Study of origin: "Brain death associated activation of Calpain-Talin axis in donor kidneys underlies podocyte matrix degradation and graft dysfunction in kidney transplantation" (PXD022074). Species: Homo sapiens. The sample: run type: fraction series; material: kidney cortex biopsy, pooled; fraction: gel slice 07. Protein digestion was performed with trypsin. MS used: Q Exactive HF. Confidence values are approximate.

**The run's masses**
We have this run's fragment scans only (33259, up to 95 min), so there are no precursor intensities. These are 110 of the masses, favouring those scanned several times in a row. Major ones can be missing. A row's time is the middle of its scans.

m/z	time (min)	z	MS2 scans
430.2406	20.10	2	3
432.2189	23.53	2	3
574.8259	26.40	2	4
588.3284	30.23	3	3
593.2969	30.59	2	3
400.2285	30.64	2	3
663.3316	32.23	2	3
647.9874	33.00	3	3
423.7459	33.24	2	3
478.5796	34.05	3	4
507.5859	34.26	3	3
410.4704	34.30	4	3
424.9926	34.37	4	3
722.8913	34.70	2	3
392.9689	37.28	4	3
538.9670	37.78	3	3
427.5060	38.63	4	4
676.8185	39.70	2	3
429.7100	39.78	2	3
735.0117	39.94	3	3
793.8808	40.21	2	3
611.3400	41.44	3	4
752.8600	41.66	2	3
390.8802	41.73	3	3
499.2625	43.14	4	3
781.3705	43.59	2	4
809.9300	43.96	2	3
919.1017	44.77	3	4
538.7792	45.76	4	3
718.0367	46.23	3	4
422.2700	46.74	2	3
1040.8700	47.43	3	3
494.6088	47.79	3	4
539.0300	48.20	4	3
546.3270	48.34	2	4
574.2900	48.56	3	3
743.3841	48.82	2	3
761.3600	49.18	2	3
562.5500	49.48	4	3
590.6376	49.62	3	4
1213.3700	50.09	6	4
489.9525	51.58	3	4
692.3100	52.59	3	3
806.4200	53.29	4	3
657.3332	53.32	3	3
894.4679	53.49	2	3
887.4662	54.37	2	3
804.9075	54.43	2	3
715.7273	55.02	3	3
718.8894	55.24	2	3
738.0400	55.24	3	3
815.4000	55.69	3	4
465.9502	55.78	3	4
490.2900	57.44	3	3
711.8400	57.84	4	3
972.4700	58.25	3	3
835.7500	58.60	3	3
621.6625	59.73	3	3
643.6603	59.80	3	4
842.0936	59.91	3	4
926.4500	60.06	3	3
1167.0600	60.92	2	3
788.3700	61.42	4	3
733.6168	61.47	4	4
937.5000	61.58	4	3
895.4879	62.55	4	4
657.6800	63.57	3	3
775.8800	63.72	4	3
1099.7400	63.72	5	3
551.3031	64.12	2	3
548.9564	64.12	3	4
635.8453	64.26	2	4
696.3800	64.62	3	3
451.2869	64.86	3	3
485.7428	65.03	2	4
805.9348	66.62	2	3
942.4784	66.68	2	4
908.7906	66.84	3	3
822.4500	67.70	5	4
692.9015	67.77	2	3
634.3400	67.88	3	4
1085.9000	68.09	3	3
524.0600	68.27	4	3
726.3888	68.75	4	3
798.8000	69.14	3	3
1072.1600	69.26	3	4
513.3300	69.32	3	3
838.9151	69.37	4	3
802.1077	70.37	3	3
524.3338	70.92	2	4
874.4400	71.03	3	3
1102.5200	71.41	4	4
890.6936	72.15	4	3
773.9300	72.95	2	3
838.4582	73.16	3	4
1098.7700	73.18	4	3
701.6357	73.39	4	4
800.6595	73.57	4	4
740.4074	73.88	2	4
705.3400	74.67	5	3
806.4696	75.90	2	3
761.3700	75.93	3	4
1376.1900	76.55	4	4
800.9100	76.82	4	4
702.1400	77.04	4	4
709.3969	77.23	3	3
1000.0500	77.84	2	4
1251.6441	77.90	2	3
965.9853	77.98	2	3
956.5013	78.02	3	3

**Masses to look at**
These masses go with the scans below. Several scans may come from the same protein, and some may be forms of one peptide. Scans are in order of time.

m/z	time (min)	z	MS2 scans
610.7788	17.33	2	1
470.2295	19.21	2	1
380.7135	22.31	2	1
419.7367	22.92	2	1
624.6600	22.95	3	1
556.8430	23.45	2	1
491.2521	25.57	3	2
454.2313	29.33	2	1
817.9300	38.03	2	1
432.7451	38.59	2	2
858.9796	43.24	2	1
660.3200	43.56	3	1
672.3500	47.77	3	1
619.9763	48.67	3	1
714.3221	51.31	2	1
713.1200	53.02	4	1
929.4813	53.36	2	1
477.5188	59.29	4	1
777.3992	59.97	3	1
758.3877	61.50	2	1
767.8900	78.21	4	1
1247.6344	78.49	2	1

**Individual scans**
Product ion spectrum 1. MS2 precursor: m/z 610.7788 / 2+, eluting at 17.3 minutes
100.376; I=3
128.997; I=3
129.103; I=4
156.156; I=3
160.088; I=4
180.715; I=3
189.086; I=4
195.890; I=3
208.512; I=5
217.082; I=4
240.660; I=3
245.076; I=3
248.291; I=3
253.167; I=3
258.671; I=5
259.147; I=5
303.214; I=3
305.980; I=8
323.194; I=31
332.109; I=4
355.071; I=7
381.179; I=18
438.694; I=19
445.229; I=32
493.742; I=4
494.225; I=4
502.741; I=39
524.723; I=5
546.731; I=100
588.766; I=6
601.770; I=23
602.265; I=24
Top hit: TDDEDEGRRK
Confidence: fairly confident
Also possible: -
Source protein: FERM, ARHGEF and pleckstrin domain-containing protein 1 (FARP1, Q9Y4F1)
Matched peaks: [(303.214, "y2"), (323.194, "y5++"), (445.229, "y7++"), (502.741, "y8++"), (217.082, "b2"), (332.109, "b3"), (129.103, "y1-H2O"), (493.742, "y8-H2O++"), (494.225, "y8-NH3++"), (189.086, "a2"), (601.770, "precursor-H2O++"), (602.265, "precursor-NH3++"), (245.076, "DE internal")]

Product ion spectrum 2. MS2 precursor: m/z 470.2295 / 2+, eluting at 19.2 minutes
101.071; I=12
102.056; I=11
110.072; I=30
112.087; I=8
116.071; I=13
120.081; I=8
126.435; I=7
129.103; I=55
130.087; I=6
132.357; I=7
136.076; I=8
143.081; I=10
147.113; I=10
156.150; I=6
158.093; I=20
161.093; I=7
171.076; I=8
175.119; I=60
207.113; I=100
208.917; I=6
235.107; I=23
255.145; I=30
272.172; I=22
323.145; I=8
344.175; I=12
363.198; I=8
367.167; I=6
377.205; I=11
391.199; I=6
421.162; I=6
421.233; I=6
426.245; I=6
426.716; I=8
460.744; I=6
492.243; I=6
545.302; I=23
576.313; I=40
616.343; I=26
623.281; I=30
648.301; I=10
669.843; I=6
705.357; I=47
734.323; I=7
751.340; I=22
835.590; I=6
Top hit: SFEGKTDR
Confidence: confident
Also possible: -
Source protein: Insulin-degrading enzyme (IDE, P14735)
Matched peaks: [(175.119, "y1"), (391.199, "y3"), (576.313, "y5"), (705.357, "y6"), (426.716, "y7++"), (235.107, "b2"), (158.093, "y1-NH3"), (344.175, "y6-H2O++"), (207.113, "a2"), (102.056, "immonium E"), (112.087, "immonium R-NH3"), (120.081, "immonium F")]

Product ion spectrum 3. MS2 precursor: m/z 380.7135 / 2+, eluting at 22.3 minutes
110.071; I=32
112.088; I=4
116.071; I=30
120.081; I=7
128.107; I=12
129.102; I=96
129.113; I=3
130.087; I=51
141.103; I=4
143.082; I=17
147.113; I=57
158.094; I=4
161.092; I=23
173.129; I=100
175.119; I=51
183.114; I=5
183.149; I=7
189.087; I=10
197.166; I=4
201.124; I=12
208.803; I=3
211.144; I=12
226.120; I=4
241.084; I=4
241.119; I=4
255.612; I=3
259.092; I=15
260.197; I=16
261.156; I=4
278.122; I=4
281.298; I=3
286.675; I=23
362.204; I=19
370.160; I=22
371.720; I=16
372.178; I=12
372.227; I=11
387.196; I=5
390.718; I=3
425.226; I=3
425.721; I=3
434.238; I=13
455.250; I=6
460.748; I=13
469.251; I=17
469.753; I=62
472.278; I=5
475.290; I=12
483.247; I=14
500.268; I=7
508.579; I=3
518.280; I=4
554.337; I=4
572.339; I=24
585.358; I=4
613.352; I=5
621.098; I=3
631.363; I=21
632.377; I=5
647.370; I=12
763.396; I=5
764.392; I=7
Top hit: STPLTNK
Confidence: fairly confident
Also possible: -
Source protein: Arf-GAP with SH3 domain, ANK repeat and PH domain-containing protein 2 (ASAP2, O43150)
Matched peaks: [(147.113, "y1"), (261.156, "y2"), (362.204, "y3"), (475.290, "y4"), (572.339, "y5"), (286.675, "y5++"), (189.087, "b2"), (500.268, "b5"), (129.102, "y1-H2O"), (130.087, "y1-NH3"), (161.092, "a2"), (472.278, "a5")]

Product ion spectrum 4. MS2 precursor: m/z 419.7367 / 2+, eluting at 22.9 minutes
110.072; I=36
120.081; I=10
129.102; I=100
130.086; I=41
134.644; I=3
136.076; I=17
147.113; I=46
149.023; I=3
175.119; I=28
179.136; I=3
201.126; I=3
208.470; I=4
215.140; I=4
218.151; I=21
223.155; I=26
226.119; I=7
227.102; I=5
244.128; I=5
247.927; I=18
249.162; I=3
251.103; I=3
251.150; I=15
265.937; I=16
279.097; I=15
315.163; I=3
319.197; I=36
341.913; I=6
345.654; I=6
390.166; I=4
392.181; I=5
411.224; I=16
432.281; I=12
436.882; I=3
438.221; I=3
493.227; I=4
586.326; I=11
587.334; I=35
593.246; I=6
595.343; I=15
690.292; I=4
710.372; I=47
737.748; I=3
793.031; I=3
Top hit: KDYITAK
Confidence: confident
Also possible: -
Source protein: Arf-GAP with SH3 domain, ANK repeat and PH domain-containing protein 2 (ASAP2, O43150)
Matched peaks: [(147.113, "y1"), (218.151, "y2"), (319.197, "y3"), (432.281, "y4"), (595.343, "y5"), (710.372, "y6"), (244.128, "b2"), (129.102, "y1-H2O"), (130.086, "y1-NH3"), (201.126, "y2-NH3"), (226.119, "b2-H2O"), (227.102, "b2-NH3"), (390.166, "b3-NH3"), (411.224, "precursor-NH3++"), (215.140, "IT internal"), (251.103, "DY-CO internal"), (279.097, "DY internal"), (392.181, "DYI internal"), (493.227, "DYIT internal"), (136.076, "immonium Y")]

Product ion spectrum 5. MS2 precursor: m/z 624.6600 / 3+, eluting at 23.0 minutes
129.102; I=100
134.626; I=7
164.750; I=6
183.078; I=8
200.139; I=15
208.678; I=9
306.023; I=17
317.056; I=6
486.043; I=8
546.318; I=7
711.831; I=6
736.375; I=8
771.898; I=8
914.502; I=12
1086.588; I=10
Top hit: AKEAEGGAATAGPSREQLK at M+1
Confidence: fairly confident
Also possible: -
Source protein: Vacuolar protein sorting-associated protein 18 homolog (VPS18, Q9P253)
Matched peaks: [(914.502, "y8"), (1086.588, "y10"), (736.375, "y15++"), (771.898, "y16++"), (200.139, "b2"), (129.102, "y1-H2O")]

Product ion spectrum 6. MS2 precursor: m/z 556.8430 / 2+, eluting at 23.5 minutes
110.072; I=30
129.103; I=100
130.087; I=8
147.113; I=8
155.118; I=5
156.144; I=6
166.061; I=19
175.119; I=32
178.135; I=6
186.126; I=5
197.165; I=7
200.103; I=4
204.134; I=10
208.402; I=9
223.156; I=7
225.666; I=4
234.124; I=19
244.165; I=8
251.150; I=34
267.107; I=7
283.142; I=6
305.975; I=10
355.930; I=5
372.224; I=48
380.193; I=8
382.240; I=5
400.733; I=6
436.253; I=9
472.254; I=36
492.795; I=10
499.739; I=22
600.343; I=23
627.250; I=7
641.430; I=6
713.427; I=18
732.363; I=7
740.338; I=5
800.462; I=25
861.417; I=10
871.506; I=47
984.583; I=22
Top hit: KLASLKPAER
Confidence: confident
Also possible: -
Source protein: Vacuolar protein sorting-associated protein 18 homolog (VPS18, Q9P253)
Matched peaks: [(175.119, "y1"), (472.254, "y4"), (600.343, "y5"), (713.427, "y6"), (800.462, "y7"), (400.733, "y7++"), (871.506, "y8"), (436.253, "y8++"), (984.583, "y9"), (492.795, "y9++"), (641.430, "b6"), (382.240, "b4-H2O")]

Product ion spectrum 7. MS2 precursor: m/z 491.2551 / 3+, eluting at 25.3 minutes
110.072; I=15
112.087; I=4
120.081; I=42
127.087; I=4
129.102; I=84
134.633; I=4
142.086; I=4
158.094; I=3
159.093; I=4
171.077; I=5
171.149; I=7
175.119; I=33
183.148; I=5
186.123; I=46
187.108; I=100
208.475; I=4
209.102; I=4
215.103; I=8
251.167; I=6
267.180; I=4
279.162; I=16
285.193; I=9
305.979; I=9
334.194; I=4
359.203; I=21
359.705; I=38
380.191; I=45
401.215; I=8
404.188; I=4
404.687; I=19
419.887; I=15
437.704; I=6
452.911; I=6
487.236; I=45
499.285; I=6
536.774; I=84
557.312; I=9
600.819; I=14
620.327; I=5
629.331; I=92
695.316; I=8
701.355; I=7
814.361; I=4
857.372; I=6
Top hit: DVGKVVDSDRPER
Confidence: confident
Also possible: -
Source protein: Cadherin-13 (CDH13, P55290)
Matched peaks: [(175.119, "y1"), (401.215, "y3"), (557.312, "y4"), (279.162, "y4++"), (380.191, "y6++"), (437.704, "y7++"), (487.236, "y8++"), (536.774, "y9++"), (600.819, "y10++"), (629.331, "y11++"), (419.887, "y11+++"), (452.911, "y12+++"), (215.103, "b2"), (499.285, "b5"), (158.094, "y1-NH3"), (857.372, "y7-NH3"), (620.327, "y11-H2O++"), (187.108, "a2"), (186.123, "GK internal"), (285.193, "VGK internal"), (112.087, "immonium R-NH3")]

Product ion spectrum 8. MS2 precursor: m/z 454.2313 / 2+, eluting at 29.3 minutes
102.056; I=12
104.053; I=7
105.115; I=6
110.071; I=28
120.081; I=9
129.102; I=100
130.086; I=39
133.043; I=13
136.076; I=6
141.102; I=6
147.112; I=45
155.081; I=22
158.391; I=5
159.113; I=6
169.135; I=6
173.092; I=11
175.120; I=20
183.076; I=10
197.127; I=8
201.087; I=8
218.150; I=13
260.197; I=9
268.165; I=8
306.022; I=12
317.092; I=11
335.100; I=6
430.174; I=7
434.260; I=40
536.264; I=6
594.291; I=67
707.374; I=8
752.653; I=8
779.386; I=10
Top hit: EAIC[Carbamidomethyl]SSLK
Confidence: confident
Also possible: -
Source protein: Vacuolar protein sorting-associated protein 18 homolog (VPS18, Q9P253)
Matched peaks: [(147.112, "y1"), (260.197, "y2"), (434.260, "y4"), (594.291, "y5"), (707.374, "y6"), (201.087, "b2"), (129.102, "y1-H2O"), (130.086, "y1-NH3"), (183.076, "b2-H2O"), (102.056, "a1"), (173.092, "a2"), (317.092, "C[Carbamidomethyl]SS-H2O internal"), (335.100, "C[Carbamidomethyl]SS internal"), (133.043, "immonium C(cam)")]

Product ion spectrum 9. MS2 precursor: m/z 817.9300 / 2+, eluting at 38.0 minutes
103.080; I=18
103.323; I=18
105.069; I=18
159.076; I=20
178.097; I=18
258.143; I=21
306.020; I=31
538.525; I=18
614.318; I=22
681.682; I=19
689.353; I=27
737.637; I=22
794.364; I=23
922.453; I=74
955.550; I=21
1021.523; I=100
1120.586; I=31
Top hit: SAVEQVVKETPEYR
Confidence: fairly confident
Also possible: -
Source protein: E3 ubiquitin-protein ligase BRE1A (RNF20, Q5VTR2)
Matched peaks: [(794.364, "y6"), (922.453, "y7"), (1021.523, "y8"), (1120.586, "y9"), (689.353, "y11++"), (159.076, "b2"), (258.143, "b3"), (614.318, "b6")]

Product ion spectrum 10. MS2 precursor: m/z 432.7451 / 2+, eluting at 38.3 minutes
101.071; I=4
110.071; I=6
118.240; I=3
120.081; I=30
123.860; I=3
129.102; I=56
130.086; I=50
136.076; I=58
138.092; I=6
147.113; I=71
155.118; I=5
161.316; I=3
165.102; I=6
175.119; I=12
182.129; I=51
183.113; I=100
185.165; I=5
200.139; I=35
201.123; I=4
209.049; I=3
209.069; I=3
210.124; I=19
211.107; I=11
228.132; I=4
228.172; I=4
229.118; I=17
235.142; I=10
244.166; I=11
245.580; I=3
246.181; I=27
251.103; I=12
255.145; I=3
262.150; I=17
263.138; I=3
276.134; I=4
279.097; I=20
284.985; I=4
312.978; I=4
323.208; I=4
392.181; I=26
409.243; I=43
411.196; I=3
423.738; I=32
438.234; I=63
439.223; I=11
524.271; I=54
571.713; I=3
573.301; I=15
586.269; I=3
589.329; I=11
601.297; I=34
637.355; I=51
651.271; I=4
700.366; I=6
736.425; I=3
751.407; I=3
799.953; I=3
Top hit: QVLDYVK
Confidence: confident
Also possible: -
Source protein: FERM, ARHGEF and pleckstrin domain-containing protein 1 (FARP1, Q9Y4F1)
Matched peaks: [(147.113, "y1"), (246.181, "y2"), (409.243, "y3"), (524.271, "y4"), (637.355, "y5"), (736.425, "y6"), (228.132, "b2"), (129.102, "y1-H2O"), (130.086, "y1-NH3"), (228.172, "y2-H2O"), (210.124, "b2-H2O"), (211.107, "b2-NH3"), (323.208, "b3-H2O"), (438.234, "b4-H2O"), (601.297, "b5-H2O"), (700.366, "b6-H2O"), (101.071, "a1"), (200.139, "a2"), (423.738, "precursor-H2O++"), (201.123, "LD-CO internal"), (229.118, "LD internal"), (235.142, "YV-CO internal"), (251.103, "DY-CO internal"), (263.138, "YV internal"), (279.097, "DY internal"), (392.181, "LDY internal"), (136.076, "immonium Y")]

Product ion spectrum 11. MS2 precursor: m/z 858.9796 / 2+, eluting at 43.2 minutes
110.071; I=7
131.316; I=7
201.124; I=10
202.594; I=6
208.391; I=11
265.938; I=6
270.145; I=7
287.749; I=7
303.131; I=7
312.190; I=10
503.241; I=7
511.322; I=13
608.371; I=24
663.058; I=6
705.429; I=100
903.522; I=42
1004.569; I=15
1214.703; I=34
Top hit: VTSTNPLTPTPPPPVAK
Confidence: fairly confident
Also possible: -
Source protein: Arf-GAP with SH3 domain, ANK repeat and PH domain-containing protein 2 (ASAP2, O43150)
Matched peaks: [(511.322, "y5"), (608.371, "y6"), (705.429, "y7"), (903.522, "y9"), (1004.569, "y10"), (1214.703, "y12"), (201.124, "b2"), (503.241, "b5"), (270.145, "b3-H2O"), (312.190, "PLT internal")]

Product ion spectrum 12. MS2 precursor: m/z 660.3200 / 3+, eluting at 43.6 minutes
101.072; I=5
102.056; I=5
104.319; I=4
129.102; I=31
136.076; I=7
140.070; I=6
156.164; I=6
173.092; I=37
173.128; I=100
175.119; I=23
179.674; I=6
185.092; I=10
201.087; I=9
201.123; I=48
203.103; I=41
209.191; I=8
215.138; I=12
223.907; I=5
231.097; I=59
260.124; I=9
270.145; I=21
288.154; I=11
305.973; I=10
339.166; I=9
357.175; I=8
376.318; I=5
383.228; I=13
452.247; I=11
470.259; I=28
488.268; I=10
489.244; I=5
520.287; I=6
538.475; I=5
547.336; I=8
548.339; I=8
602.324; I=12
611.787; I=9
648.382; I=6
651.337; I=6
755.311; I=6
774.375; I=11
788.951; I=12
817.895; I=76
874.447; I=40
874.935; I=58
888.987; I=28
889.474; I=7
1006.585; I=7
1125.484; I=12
Top hit: TEISGAEIAEEMEKERR at M+1
Confidence: fairly confident
Also possible: -
Source protein: Arf-GAP with SH3 domain, ANK repeat and PH domain-containing protein 2 (ASAP2, O43150)
Matched peaks: [(175.119, "y1"), (489.244, "y7++"), (774.375, "y13++"), (817.895, "y14++"), (874.447, "y15++"), (231.097, "b2"), (203.103, "a2"), (102.056, "immonium E")]

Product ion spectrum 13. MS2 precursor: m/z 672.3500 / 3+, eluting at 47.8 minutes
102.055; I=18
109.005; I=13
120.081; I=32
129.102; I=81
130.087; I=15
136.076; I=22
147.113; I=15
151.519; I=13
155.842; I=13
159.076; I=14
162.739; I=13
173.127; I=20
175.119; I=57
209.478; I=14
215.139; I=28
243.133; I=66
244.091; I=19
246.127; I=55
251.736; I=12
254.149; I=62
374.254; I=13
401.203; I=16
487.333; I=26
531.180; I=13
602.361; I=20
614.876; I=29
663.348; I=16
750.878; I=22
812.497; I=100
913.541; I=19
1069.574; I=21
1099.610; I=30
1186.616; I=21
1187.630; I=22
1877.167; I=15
Top hit: ASIEIANESGETPLDIAKR at M+1
Confidence: fairly confident
Also possible: ASIEIAN[Deamidated]ESGETPLDIAKR, doubtful
The extra dalton could be deamidation or an isotope peak.
Source protein: Arf-GAP with SH3 domain, ANK repeat and PH domain-containing protein 2 (ASAP2, O43150)
Matched peaks, assuming the first: [(175.119, "y1"), (374.254, "y3"), (487.333, "y4"), (602.361, "y5"), (812.497, "y7"), (913.541, "y8"), (1099.610, "y10"), (750.878, "y14++"), (159.076, "b2"), (401.203, "b4"), (254.149, "b3-H2O"), (102.055, "immonium E")]

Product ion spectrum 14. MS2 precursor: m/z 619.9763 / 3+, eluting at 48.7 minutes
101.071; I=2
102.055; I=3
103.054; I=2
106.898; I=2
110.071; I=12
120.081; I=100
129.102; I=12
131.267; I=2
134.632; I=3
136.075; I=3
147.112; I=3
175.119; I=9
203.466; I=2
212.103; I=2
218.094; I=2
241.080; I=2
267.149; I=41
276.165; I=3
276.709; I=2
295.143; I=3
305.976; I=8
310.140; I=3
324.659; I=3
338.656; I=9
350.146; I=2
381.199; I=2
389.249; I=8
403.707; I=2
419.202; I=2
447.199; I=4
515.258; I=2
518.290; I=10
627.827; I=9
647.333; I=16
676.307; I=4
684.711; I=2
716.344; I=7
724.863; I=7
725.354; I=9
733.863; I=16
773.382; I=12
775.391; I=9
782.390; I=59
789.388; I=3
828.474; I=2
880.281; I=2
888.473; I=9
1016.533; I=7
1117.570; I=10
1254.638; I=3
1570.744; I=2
Top hit: FFPPDHTQLQEELTR
Confidence: confident
Also possible: -
Source protein: FERM, ARHGEF and pleckstrin domain-containing protein 1 (FARP1, Q9Y4F1)
Matched peaks: [(175.119, "y1"), (276.165, "y2"), (389.249, "y3"), (518.290, "y4"), (647.333, "y5"), (775.391, "y6"), (888.473, "y7"), (1016.533, "y8"), (1117.570, "y9"), (1254.638, "y10"), (627.827, "y10++"), (733.863, "y12++"), (782.390, "y13++"), (295.143, "b2"), (724.863, "y12-H2O++"), (725.354, "y12-NH3++"), (773.382, "y13-H2O++"), (267.149, "a2"), (310.140, "PPD internal"), (350.146, "PDH internal"), (447.199, "PPDH internal"), (101.071, "immonium Q"), (102.055, "immonium E"), (110.071, "immonium H"), (120.081, "immonium F")]

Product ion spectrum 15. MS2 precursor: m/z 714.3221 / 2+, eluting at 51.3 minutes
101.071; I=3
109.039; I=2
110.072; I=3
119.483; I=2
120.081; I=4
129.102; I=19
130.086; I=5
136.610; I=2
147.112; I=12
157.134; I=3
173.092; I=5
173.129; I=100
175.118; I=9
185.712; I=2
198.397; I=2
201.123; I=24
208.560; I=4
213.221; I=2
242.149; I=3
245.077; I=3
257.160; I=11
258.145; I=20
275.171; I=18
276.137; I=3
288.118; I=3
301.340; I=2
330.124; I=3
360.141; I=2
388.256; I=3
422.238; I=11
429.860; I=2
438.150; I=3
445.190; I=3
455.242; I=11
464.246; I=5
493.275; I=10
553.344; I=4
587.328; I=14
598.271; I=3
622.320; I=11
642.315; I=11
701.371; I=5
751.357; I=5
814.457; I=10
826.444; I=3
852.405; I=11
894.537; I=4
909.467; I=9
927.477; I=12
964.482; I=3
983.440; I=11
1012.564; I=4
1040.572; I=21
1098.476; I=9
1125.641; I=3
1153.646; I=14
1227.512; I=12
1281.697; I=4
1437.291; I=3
Top hit: SIEDMTEEAFQK
Confidence: confident
Also possible: -
Source protein: Insulin-degrading enzyme (IDE, P14735)
Matched peaks: [(147.112, "y1"), (275.171, "y2"), (422.238, "y3"), (493.275, "y4"), (622.320, "y5"), (751.357, "y6"), (852.405, "y7"), (983.440, "y8"), (1098.476, "y9"), (1227.512, "y10"), (201.123, "b2"), (445.190, "b4"), (129.102, "y1-H2O"), (130.086, "y1-NH3"), (257.160, "y2-H2O"), (258.145, "y2-NH3"), (173.129, "a2"), (245.077, "ED internal"), (360.141, "TEE internal"), (101.071, "immonium Q"), (120.081, "immonium F")]

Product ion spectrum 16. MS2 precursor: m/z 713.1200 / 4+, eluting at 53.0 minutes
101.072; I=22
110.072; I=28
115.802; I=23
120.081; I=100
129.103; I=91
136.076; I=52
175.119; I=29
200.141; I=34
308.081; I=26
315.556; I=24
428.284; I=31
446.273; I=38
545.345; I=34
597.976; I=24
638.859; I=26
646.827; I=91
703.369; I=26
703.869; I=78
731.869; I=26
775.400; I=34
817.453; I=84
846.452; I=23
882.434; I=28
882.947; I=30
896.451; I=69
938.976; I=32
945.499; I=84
Top hit: REDRPISFYQLGSNQLQSNAVSLAR
Confidence: fairly confident
Also possible: -
Source protein: Arf-GAP with SH3 domain, ANK repeat and PH domain-containing protein 2 (ASAP2, O43150)
Matched peaks: [(175.119, "y1"), (446.273, "y4"), (545.345, "y5"), (817.453, "y8"), (945.499, "y9"), (646.827, "b10++"), (703.369, "b11++"), (731.869, "b12++"), (775.400, "b13++"), (896.451, "b15++"), (597.976, "b15+++"), (101.072, "immonium Q"), (120.081, "immonium F"), (136.076, "immonium Y")]

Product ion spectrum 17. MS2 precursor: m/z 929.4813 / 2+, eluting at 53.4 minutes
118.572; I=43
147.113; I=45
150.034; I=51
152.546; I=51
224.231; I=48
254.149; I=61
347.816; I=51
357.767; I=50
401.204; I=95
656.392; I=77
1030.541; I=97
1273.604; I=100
Top hit: ASIEIANESGETPLDIAK
Confidence: leaning
Also possible: -
Source protein: Arf-GAP with SH3 domain, ANK repeat and PH domain-containing protein 2 (ASAP2, O43150), if the peptide is right
Matched peaks: [(147.113, "y1"), (656.392, "y6"), (1030.541, "y10"), (1273.604, "y12"), (401.204, "b4"), (254.149, "b3-H2O")]

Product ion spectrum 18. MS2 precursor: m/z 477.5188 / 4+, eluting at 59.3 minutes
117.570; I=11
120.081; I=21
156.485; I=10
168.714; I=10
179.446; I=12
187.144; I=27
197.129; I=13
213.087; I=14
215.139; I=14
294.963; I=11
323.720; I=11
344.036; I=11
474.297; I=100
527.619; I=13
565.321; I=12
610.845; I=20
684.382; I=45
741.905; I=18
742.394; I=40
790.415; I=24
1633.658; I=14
Top hit: ITLPDFTGDLRIPHVGR
Confidence: fairly confident
Also possible: -
Source protein: Lipopolysaccharide-binding protein (LBP, P18428)
Matched peaks: [(565.321, "y5"), (474.297, "y8++"), (610.845, "y11++"), (684.382, "y12++"), (741.905, "y13++"), (790.415, "y14++"), (215.139, "b2"), (197.129, "b2-H2O"), (187.144, "a2"), (213.087, "PD internal"), (120.081, "immonium F")]

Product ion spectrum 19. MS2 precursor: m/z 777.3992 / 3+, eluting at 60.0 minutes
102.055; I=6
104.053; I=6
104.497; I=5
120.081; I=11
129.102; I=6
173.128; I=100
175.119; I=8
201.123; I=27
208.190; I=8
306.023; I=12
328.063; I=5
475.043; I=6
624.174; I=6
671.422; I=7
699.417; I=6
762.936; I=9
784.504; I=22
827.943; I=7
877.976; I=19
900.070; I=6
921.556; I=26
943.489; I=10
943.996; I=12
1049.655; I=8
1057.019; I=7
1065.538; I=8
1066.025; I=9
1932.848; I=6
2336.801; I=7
Top hit: SIEDMTEEAFQKHIQALAIR
Confidence: fairly confident
Also possible: -
Source protein: Insulin-degrading enzyme (IDE, P14735)
Matched peaks: [(175.119, "y1"), (671.422, "y6"), (784.504, "y7"), (921.556, "y8"), (1049.655, "y9"), (762.936, "y13++"), (877.976, "y15++"), (943.489, "y16++"), (1065.538, "y18++"), (201.123, "b2"), (1057.019, "y18-NH3++"), (173.128, "a2"), (102.055, "immonium E"), (104.053, "immonium M"), (120.081, "immonium F"), (943.996, "y16++ 13C")]

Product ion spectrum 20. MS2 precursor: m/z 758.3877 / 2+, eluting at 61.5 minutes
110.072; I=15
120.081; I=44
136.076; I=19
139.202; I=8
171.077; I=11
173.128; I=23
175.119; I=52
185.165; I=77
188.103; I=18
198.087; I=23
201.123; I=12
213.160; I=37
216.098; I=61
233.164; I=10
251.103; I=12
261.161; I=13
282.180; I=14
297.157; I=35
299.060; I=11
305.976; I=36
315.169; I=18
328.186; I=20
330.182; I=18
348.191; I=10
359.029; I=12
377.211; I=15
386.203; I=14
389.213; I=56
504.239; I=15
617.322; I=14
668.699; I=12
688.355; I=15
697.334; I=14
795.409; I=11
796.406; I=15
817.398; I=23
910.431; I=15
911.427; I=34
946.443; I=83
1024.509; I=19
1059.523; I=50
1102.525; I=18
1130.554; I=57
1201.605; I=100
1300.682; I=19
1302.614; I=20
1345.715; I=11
Top hit: NTVAAIEEALDVDR
Confidence: confident
Also possible: -
Source protein: Arf-GAP with SH3 domain, ANK repeat and PH domain-containing protein 2 (ASAP2, O43150)
Matched peaks: [(175.119, "y1"), (389.213, "y3"), (504.239, "y4"), (617.322, "y5"), (688.355, "y6"), (817.398, "y7"), (946.443, "y8"), (1059.523, "y9"), (1130.554, "y10"), (1201.605, "y11"), (1300.682, "y12"), (216.098, "b2"), (315.169, "b3"), (386.203, "b4"), (198.087, "b2-H2O"), (297.157, "b3-H2O"), (188.103, "a2"), (173.128, "TV-CO internal"), (201.123, "TV internal"), (328.186, "LDV internal")]

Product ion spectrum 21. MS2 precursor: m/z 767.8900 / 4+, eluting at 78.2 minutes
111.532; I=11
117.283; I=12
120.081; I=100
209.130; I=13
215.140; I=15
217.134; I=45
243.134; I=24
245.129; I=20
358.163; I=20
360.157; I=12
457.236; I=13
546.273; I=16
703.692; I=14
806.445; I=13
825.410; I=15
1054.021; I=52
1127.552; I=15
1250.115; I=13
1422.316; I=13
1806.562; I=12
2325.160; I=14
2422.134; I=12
Top hit: IEDVLPFFPDFVTIDHFKEAIC[Carbamidomethyl]SSLK at M+1
Confidence: tentative
Also possible: -
Source protein: Vacuolar protein sorting-associated protein 18 homolog (VPS18, Q9P253), if the peptide is right
Matched peaks: [(1054.021, "y18++"), (1127.552, "y19++"), (243.134, "b2"), (358.163, "b3"), (457.236, "b4"), (215.140, "a2"), (217.134, "PF-CO internal"), (245.129, "PF internal"), (360.157, "FPD internal"), (120.081, "immonium F")]

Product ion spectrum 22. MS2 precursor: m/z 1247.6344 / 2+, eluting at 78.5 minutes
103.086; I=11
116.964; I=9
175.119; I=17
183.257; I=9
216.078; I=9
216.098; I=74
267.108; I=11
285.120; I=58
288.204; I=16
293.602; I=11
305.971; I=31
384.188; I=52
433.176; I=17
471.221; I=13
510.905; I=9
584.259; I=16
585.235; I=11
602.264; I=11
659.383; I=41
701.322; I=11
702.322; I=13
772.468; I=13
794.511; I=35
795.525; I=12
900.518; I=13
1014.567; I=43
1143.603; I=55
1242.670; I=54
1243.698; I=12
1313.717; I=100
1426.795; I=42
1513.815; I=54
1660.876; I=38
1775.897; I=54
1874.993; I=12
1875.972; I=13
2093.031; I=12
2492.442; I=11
Top hit: NTSVSMVDFSIAVENQLSGNLLR
Confidence: confident
Also possible: -
Source protein: FERM, ARHGEF and pleckstrin domain-containing protein 1 (FARP1, Q9Y4F1)
Matched peaks: [(175.119, "y1"), (288.204, "y2"), (659.383, "y6"), (772.468, "y7"), (900.518, "y8"), (1014.567, "y9"), (1143.603, "y10"), (1242.670, "y11"), (1313.717, "y12"), (1426.795, "y13"), (1513.815, "y14"), (1660.876, "y15"), (1775.897, "y16"), (1874.993, "y17"), (2093.031, "y19"), (216.098, "b2"), (285.120, "b3-H2O"), (384.188, "b4-H2O"), (471.221, "b5-H2O"), (602.264, "b6-H2O"), (701.322, "b7-H2O"), (702.322, "b7-NH3"), (433.176, "SMVD internal")]

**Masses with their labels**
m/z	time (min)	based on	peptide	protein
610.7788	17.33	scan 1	TDDEDEGRRK	FARP1
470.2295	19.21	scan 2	SFEGKTDR	IDE
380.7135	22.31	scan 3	STPLTNK	ASAP2
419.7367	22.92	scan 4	KDYITAK	ASAP2
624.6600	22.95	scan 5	AKEAEGGAATAGPSREQLK at M+1	VPS18
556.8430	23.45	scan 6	KLASLKPAER	VPS18
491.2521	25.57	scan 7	DVGKVVDSDRPER	CDH13
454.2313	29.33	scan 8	EAIC[Carbamidomethyl]SSLK	VPS18
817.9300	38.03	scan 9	SAVEQVVKETPEYR	RNF20
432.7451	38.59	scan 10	QVLDYVK	FARP1
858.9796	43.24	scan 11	VTSTNPLTPTPPPPVAK	ASAP2
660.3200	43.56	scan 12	TEISGAEIAEEMEKERR at M+1	ASAP2
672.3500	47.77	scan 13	ASIEIANESGETPLDIAKR at M+1	ASAP2
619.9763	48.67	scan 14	FFPPDHTQLQEELTR	FARP1
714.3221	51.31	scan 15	SIEDMTEEAFQK	IDE
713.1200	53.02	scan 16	REDRPISFYQLGSNQLQSNAVSLAR	ASAP2
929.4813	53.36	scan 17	ASIEIANESGETPLDIAK (uncertain)	ASAP2, if the peptide is right
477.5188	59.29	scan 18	ITLPDFTGDLRIPHVGR	LBP
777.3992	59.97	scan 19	SIEDMTEEAFQKHIQALAIR	IDE
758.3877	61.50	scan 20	NTVAAIEEALDVDR	ASAP2
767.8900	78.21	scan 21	IEDVLPFFPDFVTIDHFKEAIC[Carbamidomethyl]SSLK at M+1 (uncertain)	VPS18, if the peptide is right
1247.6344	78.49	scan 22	NTSVSMVDFSIAVENQLSGNLLR	FARP1

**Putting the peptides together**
- Scans 1, 10, 14 and 22: 4 peptides of FERM, ARHGEF and pleckstrin domain-containing protein 1 (FARP1, Q9Y4F1). These scans cover residues 119-133, 346-352, 525-534 and 919-941 of its 1045 residues.
- Scans 2, 15 and 19: 3 peptides of Insulin-degrading enzyme (IDE, P14735). These scans cover residues 484-491 and 873-892 of its 1019 residues.
- Scans 3, 4, 11, 12, 13, 16 and 20: 7 peptides of Arf-GAP with SH3 domain, ANK repeat and PH domain-containing protein 2 (ASAP2, O43150). These scans cover residues 35-48, 176-192, 523-529, 645-663, 716-740, 836-852 and 899-905 of its 1006 residues. Scan 17 may belong here too.
- Scans 5, 6 and 8: 3 peptides of Vacuolar protein sorting-associated protein 18 homolog (VPS18, Q9P253). These scans cover residues 476-485, 803-810 and 915-933 of its 973 residues. Scan 21 may belong here too.